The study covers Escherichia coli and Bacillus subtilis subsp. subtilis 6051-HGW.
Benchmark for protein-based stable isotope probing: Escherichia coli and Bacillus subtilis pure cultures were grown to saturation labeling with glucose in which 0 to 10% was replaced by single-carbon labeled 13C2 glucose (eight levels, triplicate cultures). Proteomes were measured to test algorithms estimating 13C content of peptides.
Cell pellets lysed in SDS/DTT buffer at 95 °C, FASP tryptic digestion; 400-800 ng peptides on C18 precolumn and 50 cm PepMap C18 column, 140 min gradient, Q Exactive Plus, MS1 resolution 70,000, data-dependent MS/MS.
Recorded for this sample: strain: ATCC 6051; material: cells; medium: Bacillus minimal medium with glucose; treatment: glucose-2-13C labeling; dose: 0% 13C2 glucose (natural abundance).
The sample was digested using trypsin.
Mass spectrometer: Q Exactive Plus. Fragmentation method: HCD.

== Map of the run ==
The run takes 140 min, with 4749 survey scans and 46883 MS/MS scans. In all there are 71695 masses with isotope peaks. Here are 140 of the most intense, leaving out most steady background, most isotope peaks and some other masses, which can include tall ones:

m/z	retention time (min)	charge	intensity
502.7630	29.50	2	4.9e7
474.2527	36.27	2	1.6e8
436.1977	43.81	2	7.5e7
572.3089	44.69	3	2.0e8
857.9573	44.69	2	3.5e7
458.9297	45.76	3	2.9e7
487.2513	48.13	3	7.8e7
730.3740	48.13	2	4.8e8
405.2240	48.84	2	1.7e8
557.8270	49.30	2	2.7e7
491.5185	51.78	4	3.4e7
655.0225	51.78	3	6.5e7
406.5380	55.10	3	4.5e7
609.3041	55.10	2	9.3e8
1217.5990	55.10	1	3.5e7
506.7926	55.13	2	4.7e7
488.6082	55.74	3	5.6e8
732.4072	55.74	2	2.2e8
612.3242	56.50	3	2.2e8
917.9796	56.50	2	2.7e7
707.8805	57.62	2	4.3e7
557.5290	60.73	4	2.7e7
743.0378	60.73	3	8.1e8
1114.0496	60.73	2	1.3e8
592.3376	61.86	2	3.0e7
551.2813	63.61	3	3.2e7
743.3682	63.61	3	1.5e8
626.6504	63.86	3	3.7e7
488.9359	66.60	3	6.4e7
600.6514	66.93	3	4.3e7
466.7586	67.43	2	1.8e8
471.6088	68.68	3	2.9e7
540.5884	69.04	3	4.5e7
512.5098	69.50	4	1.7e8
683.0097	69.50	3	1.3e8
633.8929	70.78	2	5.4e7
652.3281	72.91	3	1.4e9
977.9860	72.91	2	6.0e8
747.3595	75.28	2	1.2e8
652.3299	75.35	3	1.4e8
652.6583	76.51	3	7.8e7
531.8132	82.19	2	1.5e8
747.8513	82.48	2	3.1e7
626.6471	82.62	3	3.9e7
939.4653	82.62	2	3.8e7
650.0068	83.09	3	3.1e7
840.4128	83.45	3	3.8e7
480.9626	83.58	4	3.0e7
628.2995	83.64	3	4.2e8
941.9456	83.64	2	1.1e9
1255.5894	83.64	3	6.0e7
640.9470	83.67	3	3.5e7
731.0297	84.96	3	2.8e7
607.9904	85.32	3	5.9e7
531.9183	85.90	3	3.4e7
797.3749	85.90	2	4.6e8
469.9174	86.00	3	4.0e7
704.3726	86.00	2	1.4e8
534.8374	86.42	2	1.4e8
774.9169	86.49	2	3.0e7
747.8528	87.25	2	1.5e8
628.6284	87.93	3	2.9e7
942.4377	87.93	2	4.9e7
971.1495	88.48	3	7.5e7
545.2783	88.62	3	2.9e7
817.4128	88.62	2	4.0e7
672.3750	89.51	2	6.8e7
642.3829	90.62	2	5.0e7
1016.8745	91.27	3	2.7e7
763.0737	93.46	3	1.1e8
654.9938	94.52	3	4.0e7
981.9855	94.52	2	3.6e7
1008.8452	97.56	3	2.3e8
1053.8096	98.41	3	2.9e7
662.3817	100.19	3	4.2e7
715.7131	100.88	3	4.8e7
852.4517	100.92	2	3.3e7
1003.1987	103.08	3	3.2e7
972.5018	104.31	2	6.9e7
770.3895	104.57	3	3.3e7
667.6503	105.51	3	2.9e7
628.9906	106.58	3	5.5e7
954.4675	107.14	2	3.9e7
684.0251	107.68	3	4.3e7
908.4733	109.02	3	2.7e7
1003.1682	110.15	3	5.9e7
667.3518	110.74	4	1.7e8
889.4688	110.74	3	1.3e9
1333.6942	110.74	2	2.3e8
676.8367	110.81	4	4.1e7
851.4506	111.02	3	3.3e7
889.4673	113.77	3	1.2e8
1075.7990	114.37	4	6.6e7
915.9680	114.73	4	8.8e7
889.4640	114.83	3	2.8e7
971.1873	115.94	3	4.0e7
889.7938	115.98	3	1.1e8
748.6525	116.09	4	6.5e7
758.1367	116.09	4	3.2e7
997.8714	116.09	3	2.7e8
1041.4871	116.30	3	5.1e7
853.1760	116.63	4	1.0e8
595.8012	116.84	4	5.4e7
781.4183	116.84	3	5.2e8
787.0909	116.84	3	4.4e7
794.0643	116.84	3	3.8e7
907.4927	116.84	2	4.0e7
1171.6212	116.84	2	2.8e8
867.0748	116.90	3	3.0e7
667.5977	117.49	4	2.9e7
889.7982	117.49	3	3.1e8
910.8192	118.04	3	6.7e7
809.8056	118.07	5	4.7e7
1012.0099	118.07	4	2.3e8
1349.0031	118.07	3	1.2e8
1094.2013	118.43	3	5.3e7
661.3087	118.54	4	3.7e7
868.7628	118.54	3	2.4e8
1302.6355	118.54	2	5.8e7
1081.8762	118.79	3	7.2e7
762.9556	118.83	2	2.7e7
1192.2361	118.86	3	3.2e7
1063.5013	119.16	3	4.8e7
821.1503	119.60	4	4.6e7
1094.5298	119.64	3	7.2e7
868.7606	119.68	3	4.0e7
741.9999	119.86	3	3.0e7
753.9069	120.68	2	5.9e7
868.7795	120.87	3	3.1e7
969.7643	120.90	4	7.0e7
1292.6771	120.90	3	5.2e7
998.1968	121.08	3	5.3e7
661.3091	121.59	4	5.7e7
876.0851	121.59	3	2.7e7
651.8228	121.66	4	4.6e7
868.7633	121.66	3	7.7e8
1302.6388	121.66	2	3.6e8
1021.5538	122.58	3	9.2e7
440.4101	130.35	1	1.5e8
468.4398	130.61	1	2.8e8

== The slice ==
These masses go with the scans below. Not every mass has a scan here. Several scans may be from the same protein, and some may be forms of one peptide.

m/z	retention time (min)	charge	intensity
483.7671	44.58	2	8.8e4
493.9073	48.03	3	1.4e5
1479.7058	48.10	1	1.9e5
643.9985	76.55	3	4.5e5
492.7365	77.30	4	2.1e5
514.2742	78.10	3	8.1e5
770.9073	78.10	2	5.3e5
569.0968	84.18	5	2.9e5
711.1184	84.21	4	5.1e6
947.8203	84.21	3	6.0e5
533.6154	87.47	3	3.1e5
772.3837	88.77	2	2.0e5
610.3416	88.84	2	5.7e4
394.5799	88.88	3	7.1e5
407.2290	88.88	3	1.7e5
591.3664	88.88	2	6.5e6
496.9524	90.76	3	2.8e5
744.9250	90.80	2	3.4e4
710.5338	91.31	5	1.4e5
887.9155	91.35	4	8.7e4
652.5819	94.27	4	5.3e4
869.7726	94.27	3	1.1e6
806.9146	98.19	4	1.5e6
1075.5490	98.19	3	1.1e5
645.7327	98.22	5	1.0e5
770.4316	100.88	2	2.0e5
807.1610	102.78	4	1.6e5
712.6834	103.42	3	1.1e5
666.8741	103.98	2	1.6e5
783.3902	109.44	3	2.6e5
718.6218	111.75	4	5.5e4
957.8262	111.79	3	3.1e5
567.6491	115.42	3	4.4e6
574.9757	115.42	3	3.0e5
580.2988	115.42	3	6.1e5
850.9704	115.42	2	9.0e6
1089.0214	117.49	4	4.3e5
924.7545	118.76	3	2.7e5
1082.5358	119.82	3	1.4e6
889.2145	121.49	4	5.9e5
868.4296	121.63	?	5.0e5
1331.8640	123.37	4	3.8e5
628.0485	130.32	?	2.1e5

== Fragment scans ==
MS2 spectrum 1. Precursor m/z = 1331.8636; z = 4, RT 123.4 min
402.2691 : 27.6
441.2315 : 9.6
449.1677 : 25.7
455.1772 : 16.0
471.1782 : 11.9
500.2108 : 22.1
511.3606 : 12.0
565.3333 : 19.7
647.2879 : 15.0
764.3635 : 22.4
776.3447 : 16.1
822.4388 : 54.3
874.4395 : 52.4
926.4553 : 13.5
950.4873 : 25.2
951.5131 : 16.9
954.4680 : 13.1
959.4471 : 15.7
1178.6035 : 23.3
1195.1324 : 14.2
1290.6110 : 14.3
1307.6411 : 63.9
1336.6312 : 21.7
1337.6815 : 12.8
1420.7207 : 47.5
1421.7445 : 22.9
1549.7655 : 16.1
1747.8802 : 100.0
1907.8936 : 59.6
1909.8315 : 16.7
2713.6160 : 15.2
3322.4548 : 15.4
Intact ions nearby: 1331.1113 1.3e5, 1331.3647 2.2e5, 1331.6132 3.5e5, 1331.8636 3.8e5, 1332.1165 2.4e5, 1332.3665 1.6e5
Interpreted peaks: -
Candidate: not identified

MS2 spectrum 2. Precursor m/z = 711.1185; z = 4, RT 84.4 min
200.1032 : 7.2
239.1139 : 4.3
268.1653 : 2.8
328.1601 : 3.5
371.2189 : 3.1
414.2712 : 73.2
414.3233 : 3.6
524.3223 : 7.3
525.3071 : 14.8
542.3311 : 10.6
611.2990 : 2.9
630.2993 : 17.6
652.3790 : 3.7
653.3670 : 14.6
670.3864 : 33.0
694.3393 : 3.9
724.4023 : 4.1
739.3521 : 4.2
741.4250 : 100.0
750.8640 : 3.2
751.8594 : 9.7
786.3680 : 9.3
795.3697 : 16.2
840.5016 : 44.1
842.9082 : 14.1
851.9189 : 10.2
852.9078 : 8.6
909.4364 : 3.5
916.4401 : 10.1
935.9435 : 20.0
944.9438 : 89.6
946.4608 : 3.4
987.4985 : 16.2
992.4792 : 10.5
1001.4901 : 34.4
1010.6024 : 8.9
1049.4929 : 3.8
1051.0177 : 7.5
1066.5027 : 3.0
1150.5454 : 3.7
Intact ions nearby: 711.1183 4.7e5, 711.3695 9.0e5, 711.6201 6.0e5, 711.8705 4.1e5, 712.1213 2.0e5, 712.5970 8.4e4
Interpreted peaks:
* 200.1032 = int(AQ)
* 239.1139 = int(HT)
* 268.1653 = int(PGI)
* 328.1601 = int(AQQ)
* 371.2189 = y7²⁺
* 414.2712 = y4
* 525.3071 = y5-NH3
* 542.3311 = y5
* 611.2990 = b18³⁺
* 630.2993 = b19³⁺
* 653.3670 = y6-NH3
* 670.3864 = y6
* 694.3393 = b14²⁺
* 724.4023 = y7-NH3
* 739.3521 = b8
* 741.4250 = y7
* 751.8594 = b15²⁺
* 786.3680 = b16-H2O²⁺
* 795.3697 = b16²⁺
* 840.5016 = y8
* 842.9082 = b17-H2O²⁺
* 851.9189 = b17²⁺
* 916.4401 = b18²⁺
* 935.9435 = b19-H2O²⁺
* 944.9438 = b19²⁺
* 992.4792 = b20-H2O²⁺
* 1001.4901 = b20²⁺
* 1010.6024 = y10
* 1051.0177 = b21²⁺
* 1066.5027 = b11
Candidate: SPFGGGVHTPELHADSLEGLVAQQPGIK
Confidence in the match: 90%
Source protein: Pyruvate dehydrogenase E1 component subunit beta (pdhB, P21882)

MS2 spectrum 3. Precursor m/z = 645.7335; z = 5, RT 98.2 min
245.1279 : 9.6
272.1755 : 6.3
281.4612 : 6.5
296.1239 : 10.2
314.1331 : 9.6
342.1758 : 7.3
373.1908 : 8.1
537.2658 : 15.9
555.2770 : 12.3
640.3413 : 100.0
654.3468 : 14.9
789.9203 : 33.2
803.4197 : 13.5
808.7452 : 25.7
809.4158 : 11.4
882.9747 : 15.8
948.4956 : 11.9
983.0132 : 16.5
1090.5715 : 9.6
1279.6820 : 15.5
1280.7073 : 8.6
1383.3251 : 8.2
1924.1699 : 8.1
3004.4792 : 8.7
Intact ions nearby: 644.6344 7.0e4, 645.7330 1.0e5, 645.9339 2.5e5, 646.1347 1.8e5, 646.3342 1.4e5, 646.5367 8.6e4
Interpreted peaks:
* 245.1279 = int(FP)
* 296.1239 = int(PDT-H2O)
* 314.1331 = int(PDT)
* 537.2658 = b6-H2O
* 555.2770 = b6
* 640.3413 = y11²⁺
* 654.3468 = b7
* 789.9203 = y13²⁺
* 803.4197 = y7
* 808.7452 = y21³⁺
* 882.9747 = y15²⁺
* 983.0132 = y17²⁺
* 1090.5715 = y19²⁺
* 1279.6820 = y11
Candidate: VAAPDTVFPFSQAESVWLPNHKDVLETAR
Confidence in the match: 90%
Source protein: Pyruvate dehydrogenase E1 component subunit beta (pdhB, P21882)

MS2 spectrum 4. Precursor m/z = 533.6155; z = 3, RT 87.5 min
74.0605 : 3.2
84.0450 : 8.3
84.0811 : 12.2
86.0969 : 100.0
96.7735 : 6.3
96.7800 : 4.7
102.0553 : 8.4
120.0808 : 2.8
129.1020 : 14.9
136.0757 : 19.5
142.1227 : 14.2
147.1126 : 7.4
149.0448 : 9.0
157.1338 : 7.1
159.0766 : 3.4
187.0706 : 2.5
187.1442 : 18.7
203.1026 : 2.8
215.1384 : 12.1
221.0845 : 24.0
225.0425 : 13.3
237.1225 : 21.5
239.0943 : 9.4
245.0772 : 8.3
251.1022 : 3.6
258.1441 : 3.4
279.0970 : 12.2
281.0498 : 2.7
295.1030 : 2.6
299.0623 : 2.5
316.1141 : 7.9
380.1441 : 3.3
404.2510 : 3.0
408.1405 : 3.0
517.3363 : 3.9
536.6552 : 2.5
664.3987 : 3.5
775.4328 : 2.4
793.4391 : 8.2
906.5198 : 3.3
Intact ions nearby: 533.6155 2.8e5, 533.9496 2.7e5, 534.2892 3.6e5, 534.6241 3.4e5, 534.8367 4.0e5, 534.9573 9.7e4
Interpreted peaks:
* 74.0605 = y1²⁺
* 84.0450 = imm(E-H2O)
* 84.0811 = imm(K-NH3)
* 86.0969 = imm(L/I)
* 102.0553 = imm(E)
* 120.0808 = imm(F)
* 129.1020 = y1-H2O
* 136.0757 = imm(Y)
* 147.1126 = y1
* 187.1442 = a2
* 215.1384 = b2
* 245.0772 = int(DE)
* 251.1022 = int(YD-CO)
* 258.1441 = y2-H2O
* 279.0970 = int(YD)
* 316.1141 = int(DEA)
* 380.1441 = int(TYD)
* 404.2510 = y3
* 408.1405 = int(YDE)
* 517.3363 = y4
* 664.3987 = y5
* 775.4328 = y6-H2O
* 793.4391 = y6
* 906.5198 = y7
Candidate: ITYDEAIEFLKEK
Confidence in the match: 99%
Source protein: Asparagine--tRNA ligase (asnS, P39772)

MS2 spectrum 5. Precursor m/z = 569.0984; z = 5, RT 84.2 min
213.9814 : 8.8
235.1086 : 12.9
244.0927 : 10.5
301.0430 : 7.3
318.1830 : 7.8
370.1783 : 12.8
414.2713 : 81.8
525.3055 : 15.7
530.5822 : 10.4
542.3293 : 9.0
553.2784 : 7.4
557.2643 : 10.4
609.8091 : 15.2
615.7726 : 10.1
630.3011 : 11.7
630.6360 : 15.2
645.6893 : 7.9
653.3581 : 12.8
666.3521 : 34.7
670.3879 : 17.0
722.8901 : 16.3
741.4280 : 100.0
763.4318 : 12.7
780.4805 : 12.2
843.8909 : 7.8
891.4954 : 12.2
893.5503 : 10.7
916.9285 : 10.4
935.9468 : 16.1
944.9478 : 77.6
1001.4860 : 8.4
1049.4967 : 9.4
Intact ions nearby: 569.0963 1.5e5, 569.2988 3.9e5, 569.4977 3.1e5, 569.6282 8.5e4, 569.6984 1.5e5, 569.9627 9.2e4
The same neutral mass as scan 2, in a different charge state and at about the same time. The peaks in common include that scan's b19²⁺, b19³⁺, b20²⁺, y4, y5, y6 and y7.
Interpreted peaks:
* 370.1783 = b8²⁺
* 414.2713 = y4
* 525.3055 = y5-NH3
* 530.5822 = b16³⁺
* 542.3293 = y5
* 630.3011 = b19³⁺
* 630.6360 = b19³⁺ M+1
* 653.3581 = y6-NH3
* 670.3879 = y6
* 741.4280 = y7
* 935.9468 = b19-H2O²⁺
* 944.9478 = b19²⁺
* 1001.4860 = b20²⁺
Candidate: SPFGGGVHTPELHADSLEGLVAQQPGIK
Confidence in the match: 90%
Source protein: Pyruvate dehydrogenase E1 component subunit beta (pdhB, P21882)

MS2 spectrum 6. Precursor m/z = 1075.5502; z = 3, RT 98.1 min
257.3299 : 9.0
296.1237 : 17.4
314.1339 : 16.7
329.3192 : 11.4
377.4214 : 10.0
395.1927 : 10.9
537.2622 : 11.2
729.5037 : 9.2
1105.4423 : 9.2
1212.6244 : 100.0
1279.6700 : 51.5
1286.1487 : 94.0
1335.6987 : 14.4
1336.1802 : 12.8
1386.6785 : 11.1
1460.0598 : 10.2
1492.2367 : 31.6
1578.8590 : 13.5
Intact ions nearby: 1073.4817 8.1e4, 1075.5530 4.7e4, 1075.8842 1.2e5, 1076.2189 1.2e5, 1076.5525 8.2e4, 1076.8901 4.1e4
Interpreted peaks:
* 296.1237 = int(PDT-H2O)
* 314.1339 = int(PDT)
* 537.2622 = b6-H2O
* 1212.6244 = y21²⁺
* 1279.6700 = y11
* 1286.1487 = y22²⁺
* 1335.6987 = y23²⁺
* 1492.2367 = y26²⁺
* 1578.8590 = y13
Candidate: VAAPDTVFPFSQAESVWLPNHKDVLETAR
Confidence in the match: 60%
Source protein: Pyruvate dehydrogenase E1 component subunit beta (pdhB, P21882), if the peptide is right

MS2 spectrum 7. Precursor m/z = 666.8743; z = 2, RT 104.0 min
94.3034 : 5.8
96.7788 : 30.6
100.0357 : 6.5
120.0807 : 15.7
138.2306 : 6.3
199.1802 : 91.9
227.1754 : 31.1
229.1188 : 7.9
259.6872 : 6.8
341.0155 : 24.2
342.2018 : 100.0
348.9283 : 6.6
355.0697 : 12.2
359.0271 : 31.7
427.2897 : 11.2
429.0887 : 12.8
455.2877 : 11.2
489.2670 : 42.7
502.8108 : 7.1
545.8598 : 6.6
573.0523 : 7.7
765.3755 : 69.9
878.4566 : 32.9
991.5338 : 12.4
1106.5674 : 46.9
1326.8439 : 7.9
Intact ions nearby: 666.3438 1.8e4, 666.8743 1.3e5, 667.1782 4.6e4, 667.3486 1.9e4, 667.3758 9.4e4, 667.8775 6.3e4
Interpreted peaks:
* 120.0807 = imm(F)
* 199.1802 = a2
* 227.1754 = b2
* 229.1188 = int(LD)
* 342.2018 = b3
* 427.2897 = a4
* 455.2877 = b4
* 489.2670 = y5
* 765.3755 = y7
* 878.4566 = y8
* 991.5338 = y9
* 1106.5674 = y10
Candidate: LLDLIFEGGIDK
Confidence in the match: 90%
Source protein: Thiazole tautomerase (tenI, P25053)

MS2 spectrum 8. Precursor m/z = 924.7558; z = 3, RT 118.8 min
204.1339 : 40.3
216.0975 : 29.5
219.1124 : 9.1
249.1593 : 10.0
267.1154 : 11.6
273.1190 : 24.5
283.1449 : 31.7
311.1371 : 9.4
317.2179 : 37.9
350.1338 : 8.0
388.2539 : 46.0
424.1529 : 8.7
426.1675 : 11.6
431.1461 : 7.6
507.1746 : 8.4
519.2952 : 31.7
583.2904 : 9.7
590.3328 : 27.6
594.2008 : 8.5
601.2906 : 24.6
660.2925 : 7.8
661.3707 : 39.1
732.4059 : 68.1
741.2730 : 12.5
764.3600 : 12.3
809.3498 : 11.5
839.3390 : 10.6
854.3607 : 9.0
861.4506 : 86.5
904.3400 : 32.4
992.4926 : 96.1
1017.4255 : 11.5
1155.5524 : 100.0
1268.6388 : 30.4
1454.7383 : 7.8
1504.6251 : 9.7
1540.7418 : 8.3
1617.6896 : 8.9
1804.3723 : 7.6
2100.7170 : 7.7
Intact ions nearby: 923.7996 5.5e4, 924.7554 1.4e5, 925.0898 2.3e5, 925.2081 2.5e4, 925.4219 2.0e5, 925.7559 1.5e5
Interpreted peaks:
* 204.1339 = y2
* 216.0975 = int(SQ)
* 273.1190 = int(QSG)
* 283.1449 = a2
* 311.1371 = b2
* 317.2179 = y3
* 350.1338 = int(DAY)
* 388.2539 = y4
* 424.1529 = int(YME)
* 426.1675 = b3
* 507.1746 = int(FDED)
* 519.2952 = y5
* 590.3328 = y6
* 661.3707 = y7
* 732.4059 = y8
* 741.2730 = b6
* 861.4506 = y9
* 904.3400 = b7
* 992.4926 = y10
* 1017.4255 = b8
* 1155.5524 = y11
* 1268.6388 = y12
* 1504.6251 = b13
* 1540.7418 = y15
Candidate: YFDEDAYLSQSGQLYMEAAAMALGK
Confidence in the match: 99%
Source protein: Asparagine--tRNA ligase (asnS, P39772)

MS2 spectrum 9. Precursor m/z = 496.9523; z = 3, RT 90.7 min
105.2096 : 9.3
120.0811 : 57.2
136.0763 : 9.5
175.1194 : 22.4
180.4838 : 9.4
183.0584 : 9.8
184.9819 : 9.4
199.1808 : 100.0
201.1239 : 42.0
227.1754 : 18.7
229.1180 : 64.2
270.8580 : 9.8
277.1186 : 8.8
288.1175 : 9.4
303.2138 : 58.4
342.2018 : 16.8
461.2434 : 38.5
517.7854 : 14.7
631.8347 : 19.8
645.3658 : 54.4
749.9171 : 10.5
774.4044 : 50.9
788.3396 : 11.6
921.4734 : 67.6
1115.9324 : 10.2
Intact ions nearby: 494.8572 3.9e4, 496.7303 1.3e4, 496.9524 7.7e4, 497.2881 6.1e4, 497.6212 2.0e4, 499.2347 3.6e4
Relative to scan 7, this peptide measures about 156.10 Da heavier. Shared peaks include that scan's b2 and b3. Moved by the same mass: that scan's y5 to 645.3658 (y6 here), y7 to 921.4734 (y8 here).
Interpreted peaks:
* 120.0811 = imm(F)
* 175.1194 = y1
* 199.1808 = a2
* 201.1239 = int(LD-CO)
* 227.1754 = b2
* 229.1180 = int(LD)
* 277.1186 = int(FE)
* 303.2138 = y2
* 342.2018 = b3
* 461.2434 = y8²⁺
* 517.7854 = y9²⁺
* 631.8347 = y11²⁺
* 645.3658 = y6
* 774.4044 = y7
* 921.4734 = y8
Candidate: LLDLIFEGGIDKR
Confidence in the match: 99%
Source protein: Thiazole tautomerase (tenI, P25053)

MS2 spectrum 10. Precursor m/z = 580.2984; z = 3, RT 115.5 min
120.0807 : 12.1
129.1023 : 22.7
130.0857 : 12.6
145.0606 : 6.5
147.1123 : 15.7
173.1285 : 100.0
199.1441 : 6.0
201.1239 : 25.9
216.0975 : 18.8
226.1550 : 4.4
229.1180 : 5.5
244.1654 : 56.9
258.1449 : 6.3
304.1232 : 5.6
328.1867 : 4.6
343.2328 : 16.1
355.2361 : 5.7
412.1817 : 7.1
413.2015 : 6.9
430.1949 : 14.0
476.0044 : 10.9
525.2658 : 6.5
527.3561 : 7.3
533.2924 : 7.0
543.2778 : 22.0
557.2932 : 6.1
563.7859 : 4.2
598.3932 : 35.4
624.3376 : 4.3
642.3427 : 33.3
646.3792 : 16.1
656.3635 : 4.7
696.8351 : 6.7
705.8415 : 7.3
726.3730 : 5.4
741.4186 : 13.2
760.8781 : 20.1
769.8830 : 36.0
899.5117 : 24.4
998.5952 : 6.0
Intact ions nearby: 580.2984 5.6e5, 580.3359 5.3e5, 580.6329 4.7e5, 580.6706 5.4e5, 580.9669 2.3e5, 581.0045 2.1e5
Interpreted peaks:
* 129.1023 = y1-H2O
* 130.0857 = y1-NH3
* 147.1123 = y1
* 173.1285 = a2
* 201.1239 = b2
* 258.1449 = y2-H2O
* 413.2015 = int(SPLD)
* 533.2924 = y5
* 563.7859 = y10²⁺
* 646.3792 = y6
* 726.3730 = y13²⁺
* 760.8781 = y14-H2O²⁺
* 769.8830 = y14²⁺
Candidate: TVSPLDIDTIIASVEK plus a calcium ion in place of two protons (+37.947 Da), site not determined
Confidence in the match: 40%
Source protein: Pyruvate dehydrogenase E1 component subunit beta (pdhB, P21882), if the peptide is right

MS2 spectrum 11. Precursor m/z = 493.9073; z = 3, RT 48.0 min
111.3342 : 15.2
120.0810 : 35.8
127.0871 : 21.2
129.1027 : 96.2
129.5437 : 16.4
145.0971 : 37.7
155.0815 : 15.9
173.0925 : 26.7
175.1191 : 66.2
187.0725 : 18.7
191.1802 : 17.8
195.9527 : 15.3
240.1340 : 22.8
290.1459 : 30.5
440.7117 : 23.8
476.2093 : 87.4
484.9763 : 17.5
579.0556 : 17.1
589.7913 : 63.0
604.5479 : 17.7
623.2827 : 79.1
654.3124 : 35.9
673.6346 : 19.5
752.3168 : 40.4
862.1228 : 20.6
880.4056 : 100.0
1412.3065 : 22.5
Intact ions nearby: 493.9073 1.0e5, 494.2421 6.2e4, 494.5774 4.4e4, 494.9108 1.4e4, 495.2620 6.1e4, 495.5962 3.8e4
Interpreted peaks:
* 120.0810 = imm(F)
* 145.0971 = a2
* 155.0815 = b2-H2O
* 173.0925 = b2
* 175.1191 = y1
* 187.0725 = int(EG)
* 290.1459 = y2
* 440.7117 = y7²⁺
* 476.2093 = y4
* 589.7913 = y10²⁺
* 623.2827 = y5
* 654.3124 = y11²⁺
* 752.3168 = y6
* 880.4056 = y7
Candidate: ATEGLQKEFGEDR
Confidence in the match: 99%
Source protein: Pyruvate dehydrogenase E1 component subunit beta (pdhB, P21882)

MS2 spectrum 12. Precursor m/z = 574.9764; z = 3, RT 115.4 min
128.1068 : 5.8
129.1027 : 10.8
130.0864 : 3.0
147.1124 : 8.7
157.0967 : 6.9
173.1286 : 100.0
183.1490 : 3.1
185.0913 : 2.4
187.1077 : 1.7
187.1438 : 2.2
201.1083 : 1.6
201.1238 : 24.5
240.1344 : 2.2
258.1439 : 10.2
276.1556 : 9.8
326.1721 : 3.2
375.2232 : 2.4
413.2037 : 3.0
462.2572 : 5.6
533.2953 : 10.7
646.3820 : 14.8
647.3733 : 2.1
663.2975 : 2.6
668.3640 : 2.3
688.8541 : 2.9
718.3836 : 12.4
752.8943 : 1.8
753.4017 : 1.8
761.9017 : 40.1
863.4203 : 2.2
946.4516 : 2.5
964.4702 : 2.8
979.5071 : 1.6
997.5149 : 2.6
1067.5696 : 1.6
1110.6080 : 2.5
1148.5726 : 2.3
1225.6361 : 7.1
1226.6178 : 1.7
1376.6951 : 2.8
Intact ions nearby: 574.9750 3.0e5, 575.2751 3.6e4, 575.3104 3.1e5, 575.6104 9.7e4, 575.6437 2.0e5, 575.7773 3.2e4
Interpreted peaks:
* 129.1027 = y1-H2O
* 130.0864 = y1-NH3
* 147.1124 = y1
* 157.0967 = int(SP-CO)
* 173.1286 = a2
* 185.0913 = int(SP)
* 187.1077 = int(VS)
* 201.1238 = b2
* 258.1439 = y2-H2O
* 276.1556 = y2
* 326.1721 = int(PLD)
* 375.2232 = y3
* 413.2037 = int(SPLD)
* 462.2572 = y4
* 533.2953 = y5
* 646.3820 = y6
* 718.3836 = y13²⁺
* 752.8943 = y14-H2O²⁺
* 753.4017 = y14-NH3²⁺
* 761.9017 = y14²⁺
* 863.4203 = b8
* 946.4516 = b9-H2O
* 964.4702 = b9
* 979.5071 = y9-H2O
* 997.5149 = y9
* 1110.6080 = y10
* 1225.6361 = y11
Candidate: TVSPLDIDTIIASVEK plus a sodium ion in place of a proton (+21.982 Da), site not determined
Confidence in the match: 90%
Source protein: Pyruvate dehydrogenase E1 component subunit beta (pdhB, P21882)

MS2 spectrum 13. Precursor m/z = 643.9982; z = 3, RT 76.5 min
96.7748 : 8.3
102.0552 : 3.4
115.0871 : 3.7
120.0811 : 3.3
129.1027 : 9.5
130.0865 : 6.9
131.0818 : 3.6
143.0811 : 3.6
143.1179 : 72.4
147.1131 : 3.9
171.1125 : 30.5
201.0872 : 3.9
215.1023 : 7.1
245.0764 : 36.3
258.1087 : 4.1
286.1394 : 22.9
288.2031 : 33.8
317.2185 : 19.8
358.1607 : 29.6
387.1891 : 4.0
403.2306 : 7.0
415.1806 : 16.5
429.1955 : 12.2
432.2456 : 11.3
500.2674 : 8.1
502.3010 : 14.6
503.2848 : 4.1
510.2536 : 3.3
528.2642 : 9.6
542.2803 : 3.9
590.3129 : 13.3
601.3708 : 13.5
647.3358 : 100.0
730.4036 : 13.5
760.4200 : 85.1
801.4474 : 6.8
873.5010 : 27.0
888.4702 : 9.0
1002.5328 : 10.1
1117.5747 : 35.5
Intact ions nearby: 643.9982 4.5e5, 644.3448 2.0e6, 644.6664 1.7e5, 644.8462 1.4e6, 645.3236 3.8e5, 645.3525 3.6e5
Interpreted peaks:
* 102.0552 = imm(E)
* 115.0871 = a2
* 143.0811 = b2
* 258.1087 = b3
* 288.2031 = y2
* 403.2306 = y3
* 502.3010 = y4
* 601.3708 = y5
* 730.4036 = y6
* 801.4474 = y7
* 888.4702 = y8
Candidate: AADELEKDGISAEVVDLR
Confidence in the match: 99%
Source protein: Pyruvate dehydrogenase E1 component subunit beta (pdhB, P21882)
Probable second peptide in the scan: AVDELLGSADGLK, 2+, precursor 644.34. Ions: y1 147.1131, b2 171.1125, b3 286.1394, y3 317.2185, b4 415.1806, y4 432.2456, y5 503.2848, b5 528.2642, y6 590.3129, y7 647.3358, y8 760.4200, y9 873.5010, y11 1117.5747

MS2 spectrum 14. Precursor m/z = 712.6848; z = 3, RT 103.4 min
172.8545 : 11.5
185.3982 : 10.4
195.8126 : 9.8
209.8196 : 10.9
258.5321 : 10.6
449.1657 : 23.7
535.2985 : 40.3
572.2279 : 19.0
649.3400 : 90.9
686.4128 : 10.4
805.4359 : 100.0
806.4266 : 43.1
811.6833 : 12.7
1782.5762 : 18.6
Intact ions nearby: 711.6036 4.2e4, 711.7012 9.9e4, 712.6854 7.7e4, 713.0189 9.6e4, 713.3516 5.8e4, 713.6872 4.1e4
Interpreted peaks:
* 449.1657 = int(FGED)
* 535.2985 = y5
* 572.2279 = b5
* 649.3400 = y6
* 805.4359 = y8
Candidate: NDENVLVFGEDVGVNGGVFR
Confidence in the match: 60%
Source protein: Pyruvate dehydrogenase E1 component subunit beta (pdhB, P21882), if the peptide is right

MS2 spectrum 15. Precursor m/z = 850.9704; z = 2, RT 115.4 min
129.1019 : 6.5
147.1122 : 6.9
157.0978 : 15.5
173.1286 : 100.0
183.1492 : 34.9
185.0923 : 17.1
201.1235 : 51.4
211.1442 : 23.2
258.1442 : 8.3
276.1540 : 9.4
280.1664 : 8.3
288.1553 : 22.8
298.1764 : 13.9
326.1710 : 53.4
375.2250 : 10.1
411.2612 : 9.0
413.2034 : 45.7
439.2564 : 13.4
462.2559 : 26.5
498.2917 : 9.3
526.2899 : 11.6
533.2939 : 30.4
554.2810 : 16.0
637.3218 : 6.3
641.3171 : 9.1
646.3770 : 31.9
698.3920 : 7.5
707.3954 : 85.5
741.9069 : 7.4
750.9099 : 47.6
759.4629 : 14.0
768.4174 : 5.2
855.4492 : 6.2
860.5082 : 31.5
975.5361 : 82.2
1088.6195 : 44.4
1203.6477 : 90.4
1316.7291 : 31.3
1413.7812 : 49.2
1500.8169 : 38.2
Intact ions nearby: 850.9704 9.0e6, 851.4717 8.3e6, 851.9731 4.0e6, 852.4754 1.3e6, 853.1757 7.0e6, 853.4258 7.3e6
Compared with scan 12, the neutral mass is about 21.98 Da lighter. Recurring here: scan 12's b2, y1, y2, y3, y4, y5 and y6. Moved by the same mass, divided by the ion's charge: scan 12's y9 to 975.5361, y10 to 1088.6195, y11 to 1203.6477, y13²⁺ to 707.3954, y14²⁺ to 750.9099.
Interpreted peaks:
* 129.1019 = y1-H2O
* 147.1122 = y1
* 157.0978 = int(SP-CO)
* 173.1286 = a2
* 183.1492 = int(PL-CO)
* 185.0923 = int(SP)
* 201.1235 = b2
* 211.1442 = int(PL)
* 258.1442 = y2-H2O
* 276.1540 = y2
* 280.1664 = int(SPL-H2O)
* 288.1553 = b3
* 298.1764 = int(SPL)
* 326.1710 = int(PLD)
* 375.2250 = y3
* 413.2034 = int(SPLD)
* 439.2564 = int(PLDI)
* 462.2559 = y4
* 498.2917 = b5
* 533.2939 = y5
* 554.2810 = int(PLDID)
* 646.3770 = y6
* 698.3920 = y13-H2O²⁺
* 707.3954 = y13²⁺
* 741.9069 = y14-H2O²⁺
* 750.9099 = y14²⁺
* 759.4629 = y7
* 860.5082 = y8
* 975.5361 = y9
* 1088.6195 = y10
* 1203.6477 = y11
* 1316.7291 = y12
* 1413.7812 = y13
* 1500.8169 = y14
Candidate: TVSPLDIDTIIASVEK
Confidence in the match: 99%
Source protein: Pyruvate dehydrogenase E1 component subunit beta (pdhB, P21882)

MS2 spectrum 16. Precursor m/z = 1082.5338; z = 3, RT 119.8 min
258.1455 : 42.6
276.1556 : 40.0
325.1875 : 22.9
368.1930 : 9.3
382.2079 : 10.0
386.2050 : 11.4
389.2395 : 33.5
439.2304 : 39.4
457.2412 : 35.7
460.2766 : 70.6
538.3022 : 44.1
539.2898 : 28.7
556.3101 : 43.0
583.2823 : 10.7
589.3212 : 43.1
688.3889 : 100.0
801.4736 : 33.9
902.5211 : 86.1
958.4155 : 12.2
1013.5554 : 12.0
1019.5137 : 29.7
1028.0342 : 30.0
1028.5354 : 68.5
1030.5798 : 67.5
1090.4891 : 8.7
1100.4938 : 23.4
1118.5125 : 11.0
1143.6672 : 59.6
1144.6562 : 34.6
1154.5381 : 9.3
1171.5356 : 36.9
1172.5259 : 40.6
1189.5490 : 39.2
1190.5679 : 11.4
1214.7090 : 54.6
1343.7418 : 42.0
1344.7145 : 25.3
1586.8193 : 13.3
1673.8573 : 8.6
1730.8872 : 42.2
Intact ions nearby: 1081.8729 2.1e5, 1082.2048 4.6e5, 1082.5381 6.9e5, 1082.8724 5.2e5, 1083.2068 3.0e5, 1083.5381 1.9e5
Interpreted peaks: -
Candidate: unknown

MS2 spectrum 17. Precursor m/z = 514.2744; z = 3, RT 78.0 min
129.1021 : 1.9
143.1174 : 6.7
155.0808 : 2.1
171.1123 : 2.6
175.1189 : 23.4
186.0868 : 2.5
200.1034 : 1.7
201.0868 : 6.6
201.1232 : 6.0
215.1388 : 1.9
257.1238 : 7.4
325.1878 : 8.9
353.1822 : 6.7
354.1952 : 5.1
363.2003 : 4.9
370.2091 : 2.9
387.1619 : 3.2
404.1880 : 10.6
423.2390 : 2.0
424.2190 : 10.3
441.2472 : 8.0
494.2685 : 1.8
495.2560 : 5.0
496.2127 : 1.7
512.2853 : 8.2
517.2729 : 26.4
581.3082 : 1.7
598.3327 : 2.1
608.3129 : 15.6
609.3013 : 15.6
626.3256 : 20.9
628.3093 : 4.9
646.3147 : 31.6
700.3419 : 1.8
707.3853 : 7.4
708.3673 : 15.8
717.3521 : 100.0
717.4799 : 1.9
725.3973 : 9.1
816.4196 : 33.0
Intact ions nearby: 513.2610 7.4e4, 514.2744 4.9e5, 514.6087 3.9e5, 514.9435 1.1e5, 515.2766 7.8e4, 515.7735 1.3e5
Interpreted peaks:
* 143.1174 = int(GI-CO)
* 171.1123 = int(GI)
* 175.1189 = y1
* 186.0868 = int(AN)
* 200.1034 = b2
* 201.0868 = int(AE)
* 257.1238 = b3
* 353.1822 = b4-NH3
* 370.2091 = b4
* 387.1619 = y3-NH3
* 404.1880 = y3
* 423.2390 = b5-H2O
* 424.2190 = b5-NH3
* 441.2472 = b5
* 494.2685 = b6-H2O
* 495.2560 = b6-NH3
* 512.2853 = b6
* 517.2729 = y4
* 598.3327 = a7
* 608.3129 = b7-H2O
* 609.3013 = b7-NH3
* 626.3256 = b7
* 628.3093 = y5-H2O
* 646.3147 = y5
* 707.3853 = b8-H2O
* 708.3673 = b8-NH3
* 717.3521 = y6
* 725.3973 = b8
* 816.4196 = y7
Candidate: QAGIAANVVAEINDR
Confidence in the match: 99%
Source protein: Pyruvate dehydrogenase E1 component subunit beta (pdhB, P21882)

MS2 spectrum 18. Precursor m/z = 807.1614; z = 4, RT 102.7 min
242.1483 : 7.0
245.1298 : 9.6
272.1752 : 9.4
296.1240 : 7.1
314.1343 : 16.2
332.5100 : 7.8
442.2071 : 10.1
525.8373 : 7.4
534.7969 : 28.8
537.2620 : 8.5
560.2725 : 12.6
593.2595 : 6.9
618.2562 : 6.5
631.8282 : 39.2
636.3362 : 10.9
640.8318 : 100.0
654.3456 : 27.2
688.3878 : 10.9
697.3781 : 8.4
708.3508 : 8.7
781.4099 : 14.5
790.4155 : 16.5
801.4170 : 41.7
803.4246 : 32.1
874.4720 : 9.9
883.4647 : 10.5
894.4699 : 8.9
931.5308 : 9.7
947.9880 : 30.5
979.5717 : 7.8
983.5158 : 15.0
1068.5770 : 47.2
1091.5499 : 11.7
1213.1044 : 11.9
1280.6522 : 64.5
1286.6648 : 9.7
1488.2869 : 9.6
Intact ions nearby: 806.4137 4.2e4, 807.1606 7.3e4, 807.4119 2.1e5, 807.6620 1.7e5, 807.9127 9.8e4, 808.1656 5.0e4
Against scan 3, the neutral mass is about 0.99 Da heavier. Recurring here: that scan's b7 and y7. Shifted by that mass, divided by the ion's charge: scan 3's y11 to 1280.6522, y11²⁺ to 640.8318, y13²⁺ to 790.4155, y15²⁺ to 883.4647, y17²⁺ to 983.5158.
Interpreted peaks:
* 242.1483 = b3
* 245.1298 = int(FP)
* 296.1240 = int(PDT-H2O)
* 314.1343 = int(PDT)
* 534.7969 = y9²⁺
* 537.2620 = b6-H2O
* 560.2725 = int(PDTVF)
* 631.8282 = y11-H2O²⁺
* 636.3362 = b7-H2O
* 640.8318 = y11²⁺
* 654.3456 = b7
* 688.3878 = y6
* 697.3781 = y12²⁺
* 781.4099 = y13-H2O²⁺
* 790.4155 = y13²⁺
* 801.4170 = b8
* 803.4246 = y7
* 874.4720 = y15-H2O²⁺
* 883.4647 = y15²⁺
* 931.5308 = y8
* 947.9880 = y16²⁺
* 983.5158 = y17²⁺
* 1068.5770 = y9
* 1213.1044 = y21²⁺
* 1280.6522 = y11
* 1286.6648 = y22²⁺
Candidate: VAAPDTVFPFSQAESVWLPN[Deamidated]HKDVLETAR
Confidence in the match: 90%
Source protein: Pyruvate dehydrogenase E1 component subunit beta (pdhB, P21882)

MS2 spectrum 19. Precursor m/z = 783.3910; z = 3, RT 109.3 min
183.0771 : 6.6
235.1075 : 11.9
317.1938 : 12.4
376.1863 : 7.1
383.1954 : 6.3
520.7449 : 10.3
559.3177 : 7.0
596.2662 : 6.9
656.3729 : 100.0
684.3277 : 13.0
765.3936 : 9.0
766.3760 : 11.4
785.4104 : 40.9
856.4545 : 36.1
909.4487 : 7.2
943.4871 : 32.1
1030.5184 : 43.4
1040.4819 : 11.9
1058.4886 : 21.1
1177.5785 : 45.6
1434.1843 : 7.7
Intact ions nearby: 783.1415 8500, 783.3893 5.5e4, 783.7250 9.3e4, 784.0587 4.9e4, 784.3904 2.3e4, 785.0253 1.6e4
Interpreted peaks:
* 183.0771 = b2-NH3
* 235.1075 = int(FS)
* 317.1938 = y3
* 559.3177 = y5
* 596.2662 = b7-NH3
* 656.3729 = y6
* 684.3277 = b8
* 765.3936 = b9-H2O
* 766.3760 = b9-NH3
* 785.4104 = y7
* 856.4545 = y8
* 943.4871 = y9
* 1030.5184 = y10
* 1040.4819 = b12-H2O
* 1058.4886 = b12
* 1177.5785 = y11
Candidate: QAGADGIAVMSGIFSSAEPLEAAR
Confidence in the match: 90%
Source protein: Thiazole tautomerase (tenI, P25053)

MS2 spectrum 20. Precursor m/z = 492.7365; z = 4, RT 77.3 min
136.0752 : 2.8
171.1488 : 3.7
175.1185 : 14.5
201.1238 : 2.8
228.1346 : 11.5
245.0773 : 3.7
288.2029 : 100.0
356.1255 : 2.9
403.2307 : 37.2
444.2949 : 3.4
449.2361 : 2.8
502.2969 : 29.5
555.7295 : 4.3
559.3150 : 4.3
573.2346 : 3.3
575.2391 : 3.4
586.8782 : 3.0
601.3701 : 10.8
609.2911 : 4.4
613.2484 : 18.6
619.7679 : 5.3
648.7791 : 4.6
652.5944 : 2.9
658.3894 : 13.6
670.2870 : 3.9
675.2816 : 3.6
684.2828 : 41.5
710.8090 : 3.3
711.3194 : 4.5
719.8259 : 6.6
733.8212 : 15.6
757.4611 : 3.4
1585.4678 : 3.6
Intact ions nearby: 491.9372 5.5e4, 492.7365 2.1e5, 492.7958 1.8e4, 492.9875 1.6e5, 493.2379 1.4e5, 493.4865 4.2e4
Interpreted peaks:
* 175.1185 = y1
* 201.1238 = int(IS)
* 288.2029 = y2
* 403.2307 = y3
* 502.2969 = y4
* 575.2391 = b11-H2O²⁺
* 601.3701 = y5
* 609.2911 = y16³⁺
* 619.7679 = b12²⁺
* 675.2816 = b13-H2O²⁺
* 684.2828 = b13²⁺
* 733.8212 = b14²⁺
Candidate: AADELEKDGISAEVVDLR, carrying a calcium ion in place of two protons (+37.947 Da) at an undetermined site
Confidence in the match: 40%
Source protein: Pyruvate dehydrogenase E1 component subunit beta (pdhB, P21882), if the peptide is right

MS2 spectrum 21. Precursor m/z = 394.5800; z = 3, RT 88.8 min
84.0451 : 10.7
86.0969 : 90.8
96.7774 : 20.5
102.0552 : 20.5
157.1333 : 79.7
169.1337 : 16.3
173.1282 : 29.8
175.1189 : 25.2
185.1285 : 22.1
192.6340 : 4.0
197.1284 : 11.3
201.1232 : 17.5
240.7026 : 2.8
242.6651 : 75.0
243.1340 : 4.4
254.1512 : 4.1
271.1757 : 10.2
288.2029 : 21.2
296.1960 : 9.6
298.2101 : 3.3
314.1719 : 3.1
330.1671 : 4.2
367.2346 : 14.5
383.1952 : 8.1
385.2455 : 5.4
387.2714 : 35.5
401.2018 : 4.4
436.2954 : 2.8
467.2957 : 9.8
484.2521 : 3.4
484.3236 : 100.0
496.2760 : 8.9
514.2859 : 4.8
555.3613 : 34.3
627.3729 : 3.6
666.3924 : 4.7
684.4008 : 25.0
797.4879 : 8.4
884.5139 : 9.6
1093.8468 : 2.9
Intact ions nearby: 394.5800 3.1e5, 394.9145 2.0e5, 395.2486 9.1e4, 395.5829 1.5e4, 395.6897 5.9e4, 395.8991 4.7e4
Interpreted peaks:
* 84.0451 = imm(E-H2O)
* 86.0969 = imm(L/I)
* 102.0552 = imm(E)
* 157.1333 = a2
* 169.1337 = int(PV-CO)
* 173.1282 = int(LS-CO)
* 175.1189 = y1
* 185.1285 = b2
* 197.1284 = int(PV)
* 201.1232 = int(LS)
* 242.6651 = y4²⁺
* 243.1340 = int(LE)
* 271.1757 = y2-NH3
* 288.2029 = y2
* 298.2101 = b3
* 314.1719 = int(LEA)
* 330.1671 = int(SLE)
* 367.2346 = b4-H2O
* 385.2455 = b4
* 387.2714 = y3
* 401.2018 = int(SLEA)
* 467.2957 = y4-NH3
* 484.3236 = y4
* 555.3613 = y5
* 627.3729 = b6
* 666.3924 = y6-H2O
* 684.4008 = y6
* 797.4879 = y7
* 884.5139 = y8
Candidate: AILSLEAPVLR
Confidence in the match: 99%
Source protein: Pyruvate dehydrogenase E1 component subunit beta (pdhB, P21882)

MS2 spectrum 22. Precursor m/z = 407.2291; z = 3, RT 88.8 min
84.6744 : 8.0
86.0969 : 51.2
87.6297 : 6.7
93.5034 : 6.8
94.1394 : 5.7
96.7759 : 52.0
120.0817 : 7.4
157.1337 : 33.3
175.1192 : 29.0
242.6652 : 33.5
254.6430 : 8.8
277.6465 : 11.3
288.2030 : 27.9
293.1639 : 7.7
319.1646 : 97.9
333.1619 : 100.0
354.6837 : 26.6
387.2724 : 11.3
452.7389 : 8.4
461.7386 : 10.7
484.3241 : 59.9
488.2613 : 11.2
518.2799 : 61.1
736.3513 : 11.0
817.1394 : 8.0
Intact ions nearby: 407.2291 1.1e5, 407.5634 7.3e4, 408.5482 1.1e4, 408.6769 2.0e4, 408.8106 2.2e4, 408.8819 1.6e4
Relative to scan 21, the neutral mass is about 37.95 Da heavier. The peaks in common include that scan's y1, y2, y3, y4 and y4²⁺.
Interpreted peaks:
* 86.0969 = imm(L/I)
* 157.1337 = a2
* 175.1192 = y1
* 242.6652 = y4²⁺
* 288.2030 = y2
* 387.2724 = y3
* 461.7386 = y8²⁺
* 484.3241 = y4
* 518.2799 = y9²⁺
* 736.3513 = b7
Candidate: AILSLEAPVLR, carrying a calcium ion in place of two protons (+37.947 Da) at an undetermined site
Confidence in the match: 90%
Source protein: Pyruvate dehydrogenase E1 component subunit beta (pdhB, P21882)

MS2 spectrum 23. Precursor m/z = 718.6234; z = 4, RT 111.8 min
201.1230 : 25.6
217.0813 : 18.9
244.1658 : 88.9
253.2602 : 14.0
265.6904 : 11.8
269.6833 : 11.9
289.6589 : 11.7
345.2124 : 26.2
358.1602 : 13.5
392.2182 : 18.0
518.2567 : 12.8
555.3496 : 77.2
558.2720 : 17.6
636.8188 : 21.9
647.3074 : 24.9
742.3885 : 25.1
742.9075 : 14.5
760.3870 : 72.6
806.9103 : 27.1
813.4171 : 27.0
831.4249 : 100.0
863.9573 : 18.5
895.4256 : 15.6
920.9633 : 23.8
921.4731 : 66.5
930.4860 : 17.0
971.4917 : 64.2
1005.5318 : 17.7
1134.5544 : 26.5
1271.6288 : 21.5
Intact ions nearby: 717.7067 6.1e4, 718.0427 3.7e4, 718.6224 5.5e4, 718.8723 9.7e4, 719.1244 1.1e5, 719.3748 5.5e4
Interpreted peaks:
* 201.1230 = int(VT)
* 217.0813 = int(TD)
* 244.1658 = y2
* 345.2124 = y3
* 358.1602 = int(DIE)
* 518.2567 = b5
* 555.3496 = y5
* 647.3074 = b6
* 742.3885 = y13²⁺
* 760.3870 = b7
* 806.9103 = y14²⁺
* 813.4171 = b8-H2O
* 831.4249 = b8
* 920.9633 = y16²⁺
* 930.4860 = b9
* 971.4917 = y17²⁺
* 1005.5318 = y9
* 1134.5544 = y10
* 1271.6288 = y11
Candidate: SPLGYELAVTDIEVIHEATDYPITPK
Confidence in the match: 98%
Source protein: Asparagine--tRNA ligase (asnS, P39772)

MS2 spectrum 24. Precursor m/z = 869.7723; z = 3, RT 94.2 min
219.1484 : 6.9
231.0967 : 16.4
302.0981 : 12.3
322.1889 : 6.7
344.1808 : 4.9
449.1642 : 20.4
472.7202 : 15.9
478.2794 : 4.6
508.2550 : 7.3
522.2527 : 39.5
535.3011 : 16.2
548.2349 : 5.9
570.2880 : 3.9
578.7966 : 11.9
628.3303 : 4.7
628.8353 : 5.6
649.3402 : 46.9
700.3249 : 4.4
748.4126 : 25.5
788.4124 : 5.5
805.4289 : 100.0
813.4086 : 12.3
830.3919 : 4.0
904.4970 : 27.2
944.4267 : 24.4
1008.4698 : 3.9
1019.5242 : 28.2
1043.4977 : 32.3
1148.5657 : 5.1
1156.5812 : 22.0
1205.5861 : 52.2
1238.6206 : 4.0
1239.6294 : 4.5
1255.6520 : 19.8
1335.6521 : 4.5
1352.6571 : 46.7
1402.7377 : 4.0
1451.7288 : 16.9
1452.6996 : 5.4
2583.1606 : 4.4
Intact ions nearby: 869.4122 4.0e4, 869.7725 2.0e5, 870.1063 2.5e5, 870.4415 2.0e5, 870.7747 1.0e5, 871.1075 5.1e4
Interpreted peaks:
* 231.0967 = b2
* 302.0981 = int(GED)
* 322.1889 = y2
* 344.1808 = b3
* 449.1642 = int(FGED)
* 472.7202 = b8²⁺
* 478.2794 = y4
* 522.2527 = b9²⁺
* 535.3011 = y5
* 570.2880 = b10-NH3²⁺
* 578.7966 = b10²⁺
* 628.3303 = b11²⁺
* 628.8353 = b11²⁺ M+1
* 649.3402 = y6
* 748.4126 = y7
* 788.4124 = y8-NH3
* 805.4289 = y8
* 830.3919 = b7
* 904.4970 = y9
* 944.4267 = b8
* 1019.5242 = y10
* 1043.4977 = b9
* 1148.5657 = y11
* 1156.5812 = b10
* 1205.5861 = y12
* 1238.6206 = b11-NH3
* 1239.6294 = b11-NH3 M+1
* 1255.6520 = b11
* 1352.6571 = y13
* 1451.7288 = y14
Candidate: TELKNDENVLVFGEDVGVNGGVFR
Confidence in the match: 99%
Source protein: Pyruvate dehydrogenase E1 component subunit beta (pdhB, P21882)

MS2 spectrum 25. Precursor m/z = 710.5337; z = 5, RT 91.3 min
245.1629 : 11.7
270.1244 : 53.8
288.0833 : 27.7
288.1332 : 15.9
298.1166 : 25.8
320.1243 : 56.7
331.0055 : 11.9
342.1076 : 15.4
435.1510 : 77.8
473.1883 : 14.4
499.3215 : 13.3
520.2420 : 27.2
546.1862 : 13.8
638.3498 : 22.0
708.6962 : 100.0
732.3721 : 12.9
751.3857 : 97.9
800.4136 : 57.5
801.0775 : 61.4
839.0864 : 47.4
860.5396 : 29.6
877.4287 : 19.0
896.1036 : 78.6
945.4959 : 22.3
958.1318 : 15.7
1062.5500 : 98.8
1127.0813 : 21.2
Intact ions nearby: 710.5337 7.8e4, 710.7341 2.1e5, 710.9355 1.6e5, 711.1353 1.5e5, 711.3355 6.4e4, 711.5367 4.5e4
Interpreted peaks:
* 288.0833 = int(GDD)
* 320.1243 = b3
* 435.1510 = b4
* 473.1883 = int(DDIE)
* 638.3498 = y10²⁺
* 708.6962 = y18³⁺
* 732.3721 = y19³⁺
* 751.3857 = y20³⁺
* 800.4136 = y21³⁺
* 860.5396 = y7
* 896.1036 = y24³⁺
* 945.4959 = y16²⁺
* 958.1318 = y25³⁺
* 1062.5500 = y18²⁺
Candidate: GFDDIEWGDDFGAPHETAIAEHYDKPVFITR
Confidence in the match: 90%
Source protein: Asparagine--tRNA ligase (asnS, P39772)

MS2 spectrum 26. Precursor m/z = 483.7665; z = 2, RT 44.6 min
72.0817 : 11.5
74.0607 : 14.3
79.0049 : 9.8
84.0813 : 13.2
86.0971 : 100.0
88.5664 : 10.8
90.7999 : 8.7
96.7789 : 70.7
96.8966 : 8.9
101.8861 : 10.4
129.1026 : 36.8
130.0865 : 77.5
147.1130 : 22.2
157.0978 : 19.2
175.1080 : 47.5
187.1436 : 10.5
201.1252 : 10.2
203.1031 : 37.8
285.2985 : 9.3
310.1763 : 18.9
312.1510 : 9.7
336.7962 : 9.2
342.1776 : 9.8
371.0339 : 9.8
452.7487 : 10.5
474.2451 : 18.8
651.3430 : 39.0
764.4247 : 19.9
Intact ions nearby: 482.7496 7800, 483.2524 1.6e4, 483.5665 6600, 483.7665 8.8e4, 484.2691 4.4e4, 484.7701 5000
Interpreted peaks:
* 72.0817 = imm(V)
* 74.0607 = a1
* 84.0813 = imm(K-NH3)
* 86.0971 = imm(L/I)
* 129.1026 = y1-H2O
* 130.0865 = y1-NH3
* 147.1130 = y1
* 175.1080 = a2
* 203.1031 = b2
* 310.1763 = y2
* 342.1776 = int(NQV)
* 651.3430 = y5
* 764.4247 = y6
Candidate: TTINQVYK
Confidence in the match: 99%
Source protein: Asparagine--tRNA ligase (asnS, P39772)

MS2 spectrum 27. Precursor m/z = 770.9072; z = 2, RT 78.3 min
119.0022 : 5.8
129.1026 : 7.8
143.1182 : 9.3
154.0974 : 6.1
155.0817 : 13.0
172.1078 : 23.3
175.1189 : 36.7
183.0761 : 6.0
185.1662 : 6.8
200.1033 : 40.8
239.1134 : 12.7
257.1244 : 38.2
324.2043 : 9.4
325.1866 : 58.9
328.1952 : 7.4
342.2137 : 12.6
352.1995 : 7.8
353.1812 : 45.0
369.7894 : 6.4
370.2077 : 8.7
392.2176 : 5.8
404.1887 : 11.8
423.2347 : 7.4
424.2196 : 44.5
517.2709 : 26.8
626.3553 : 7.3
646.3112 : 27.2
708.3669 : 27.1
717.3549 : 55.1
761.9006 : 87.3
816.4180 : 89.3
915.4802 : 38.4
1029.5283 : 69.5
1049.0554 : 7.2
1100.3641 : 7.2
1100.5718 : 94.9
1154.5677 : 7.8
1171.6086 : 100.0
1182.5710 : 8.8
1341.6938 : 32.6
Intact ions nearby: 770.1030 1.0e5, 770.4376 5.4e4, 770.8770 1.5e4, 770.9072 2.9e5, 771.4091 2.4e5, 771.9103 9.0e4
Same neutral mass as scan 17, at another charge and at about the same time. Shared peaks include that scan's b3, b4, y1, y3, y4, y5, y6 and y7.
Interpreted peaks:
* 172.1078 = a2
* 175.1189 = y1
* 183.0761 = b2-NH3
* 200.1033 = b2
* 239.1134 = b3-H2O
* 257.1244 = b3
* 342.2137 = a4
* 352.1995 = b4-H2O
* 353.1812 = b4-NH3
* 370.2077 = b4
* 404.1887 = y3
* 423.2347 = b5-H2O
* 424.2196 = b5-NH3
* 517.2709 = y4
* 646.3112 = y5
* 708.3669 = b8-NH3
* 717.3549 = y6
* 761.9006 = p-H2O²⁺
* 816.4180 = y7
* 915.4802 = y8
* 1029.5283 = y9
* 1100.5718 = y10
* 1154.5677 = y11-NH3
* 1171.6086 = y11
* 1341.6938 = y13
Candidate: QAGIAANVVAEINDR
Confidence in the match: 99%
Source protein: Pyruvate dehydrogenase E1 component subunit beta (pdhB, P21882)

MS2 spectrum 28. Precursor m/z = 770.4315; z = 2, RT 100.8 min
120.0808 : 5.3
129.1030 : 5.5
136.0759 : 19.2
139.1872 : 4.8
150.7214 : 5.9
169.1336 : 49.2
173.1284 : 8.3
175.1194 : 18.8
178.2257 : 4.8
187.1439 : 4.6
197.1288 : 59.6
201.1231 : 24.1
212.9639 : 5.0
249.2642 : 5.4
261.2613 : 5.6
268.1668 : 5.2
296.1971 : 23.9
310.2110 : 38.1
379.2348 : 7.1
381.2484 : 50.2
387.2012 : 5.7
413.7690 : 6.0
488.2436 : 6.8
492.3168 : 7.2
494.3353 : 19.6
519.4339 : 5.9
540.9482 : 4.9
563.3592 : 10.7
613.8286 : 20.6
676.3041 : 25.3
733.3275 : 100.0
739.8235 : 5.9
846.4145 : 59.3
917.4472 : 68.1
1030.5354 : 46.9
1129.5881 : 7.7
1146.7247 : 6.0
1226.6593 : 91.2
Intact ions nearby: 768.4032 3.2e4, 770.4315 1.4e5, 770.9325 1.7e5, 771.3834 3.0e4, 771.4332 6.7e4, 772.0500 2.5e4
Interpreted peaks:
* 169.1336 = int(PV-CO)
* 173.1284 = a2
* 175.1194 = y1
* 197.1288 = int(PV)
* 201.1231 = b2
* 296.1971 = b3-H2O
* 310.2110 = int(IPV)
* 381.2484 = int(PVIA)
* 387.2012 = y3
* 488.2436 = y4
* 492.3168 = b5-H2O
* 494.3353 = int(PVIAI)
* 613.8286 = y12²⁺
* 676.3041 = y6
* 733.3275 = y7
* 846.4145 = y8
* 917.4472 = y9
* 1030.5354 = y10
* 1129.5881 = y11
* 1226.6593 = y12
Candidate: ISIPVIAIGGMTPDR
Confidence in the match: 99%
Source protein: Thiazole tautomerase (tenI, P25053)

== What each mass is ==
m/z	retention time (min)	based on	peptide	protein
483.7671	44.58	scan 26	TTINQVYK	asnS
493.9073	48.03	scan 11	ATEGLQKEFGEDR	pdhB
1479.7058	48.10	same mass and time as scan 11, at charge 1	ATEGLQKEFGEDR	pdhB
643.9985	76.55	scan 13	AADELEKDGISAEVVDLR	pdhB
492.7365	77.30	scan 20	AADELEKDGISAEVVDLR + a calcium ion in place of two protons (+37.947 Da) (site open) (only a guess)	pdhB, if the peptide is right
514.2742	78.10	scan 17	QAGIAANVVAEINDR	pdhB
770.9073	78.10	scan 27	QAGIAANVVAEINDR	pdhB
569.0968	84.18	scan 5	SPFGGGVHTPELHADSLEGLVAQQPGIK	pdhB
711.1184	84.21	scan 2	SPFGGGVHTPELHADSLEGLVAQQPGIK	pdhB
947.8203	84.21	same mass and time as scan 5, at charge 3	SPFGGGVHTPELHADSLEGLVAQQPGIK	pdhB
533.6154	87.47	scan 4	ITYDEAIEFLKEK	asnS
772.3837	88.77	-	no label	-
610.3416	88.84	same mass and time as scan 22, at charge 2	AILSLEAPVLR with a calcium ion in place of two protons (+37.947 Da) (unlocalised)	pdhB
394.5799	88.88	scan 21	AILSLEAPVLR	pdhB
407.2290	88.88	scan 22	AILSLEAPVLR plus a calcium ion in place of two protons (+37.947 Da), site not determined	pdhB
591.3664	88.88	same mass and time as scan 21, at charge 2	AILSLEAPVLR	pdhB
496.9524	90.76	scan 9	LLDLIFEGGIDKR	tenI
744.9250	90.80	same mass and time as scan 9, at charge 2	LLDLIFEGGIDKR	tenI
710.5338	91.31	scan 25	GFDDIEWGDDFGAPHETAIAEHYDKPVFITR	asnS
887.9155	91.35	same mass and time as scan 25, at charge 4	GFDDIEWGDDFGAPHETAIAEHYDKPVFITR	asnS
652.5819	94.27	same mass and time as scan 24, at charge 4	TELKNDENVLVFGEDVGVNGGVFR	pdhB
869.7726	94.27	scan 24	TELKNDENVLVFGEDVGVNGGVFR	pdhB
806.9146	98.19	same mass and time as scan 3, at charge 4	VAAPDTVFPFSQAESVWLPNHKDVLETAR	pdhB
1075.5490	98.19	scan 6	VAAPDTVFPFSQAESVWLPNHKDVLETAR (uncertain)	pdhB, if the peptide is right
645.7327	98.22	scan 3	VAAPDTVFPFSQAESVWLPNHKDVLETAR	pdhB
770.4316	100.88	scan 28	ISIPVIAIGGMTPDR	tenI
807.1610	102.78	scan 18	VAAPDTVFPFSQAESVWLPN[Deamidated]HKDVLETAR	pdhB
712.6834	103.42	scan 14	NDENVLVFGEDVGVNGGVFR (uncertain)	pdhB, if the peptide is right
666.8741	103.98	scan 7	LLDLIFEGGIDK	tenI
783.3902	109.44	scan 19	QAGADGIAVMSGIFSSAEPLEAAR	tenI
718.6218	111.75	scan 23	SPLGYELAVTDIEVIHEATDYPITPK	asnS
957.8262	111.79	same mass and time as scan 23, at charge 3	SPLGYELAVTDIEVIHEATDYPITPK	asnS
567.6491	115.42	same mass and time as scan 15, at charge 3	TVSPLDIDTIIASVEK	pdhB
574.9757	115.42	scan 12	TVSPLDIDTIIASVEK plus a sodium ion in place of a proton (+21.982 Da), site not determined	pdhB
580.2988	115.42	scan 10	TVSPLDIDTIIASVEK plus a calcium ion in place of two protons (+37.947 Da), site not determined (only a guess)	pdhB, if the peptide is right
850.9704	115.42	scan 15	TVSPLDIDTIIASVEK	pdhB
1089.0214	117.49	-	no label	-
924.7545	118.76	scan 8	YFDEDAYLSQSGQLYMEAAAMALGK	asnS
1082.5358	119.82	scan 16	no label	-
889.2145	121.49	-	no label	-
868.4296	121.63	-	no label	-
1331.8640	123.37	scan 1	no label	-
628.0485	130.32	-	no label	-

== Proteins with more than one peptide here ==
- Scans 2, 3, 5, 11, 12, 13, 15, 17, 18, 21, 22, 24 and 27: 8 peptides of Pyruvate dehydrogenase E1 component subunit beta (pdhB, P21882). These scans cover residues 16-52, 117-144, 220-253 and 266-320 of its 325 residues. Scans 6, 10, 14 and 20 may belong here too.
- Scans 4, 8, 23, 25 and 26: 5 peptides of Asparagine--tRNA ligase (asnS, P39772). These scans cover residues 3-10, 81-106, 173-197 and 277-320 of its 430 residues.
- Scans 7, 9, 19 and 28: 4 peptides of Thiazole tautomerase (tenI, P25053). These scans cover residues 45-57, 147-161 and 167-190 of its 205 residues.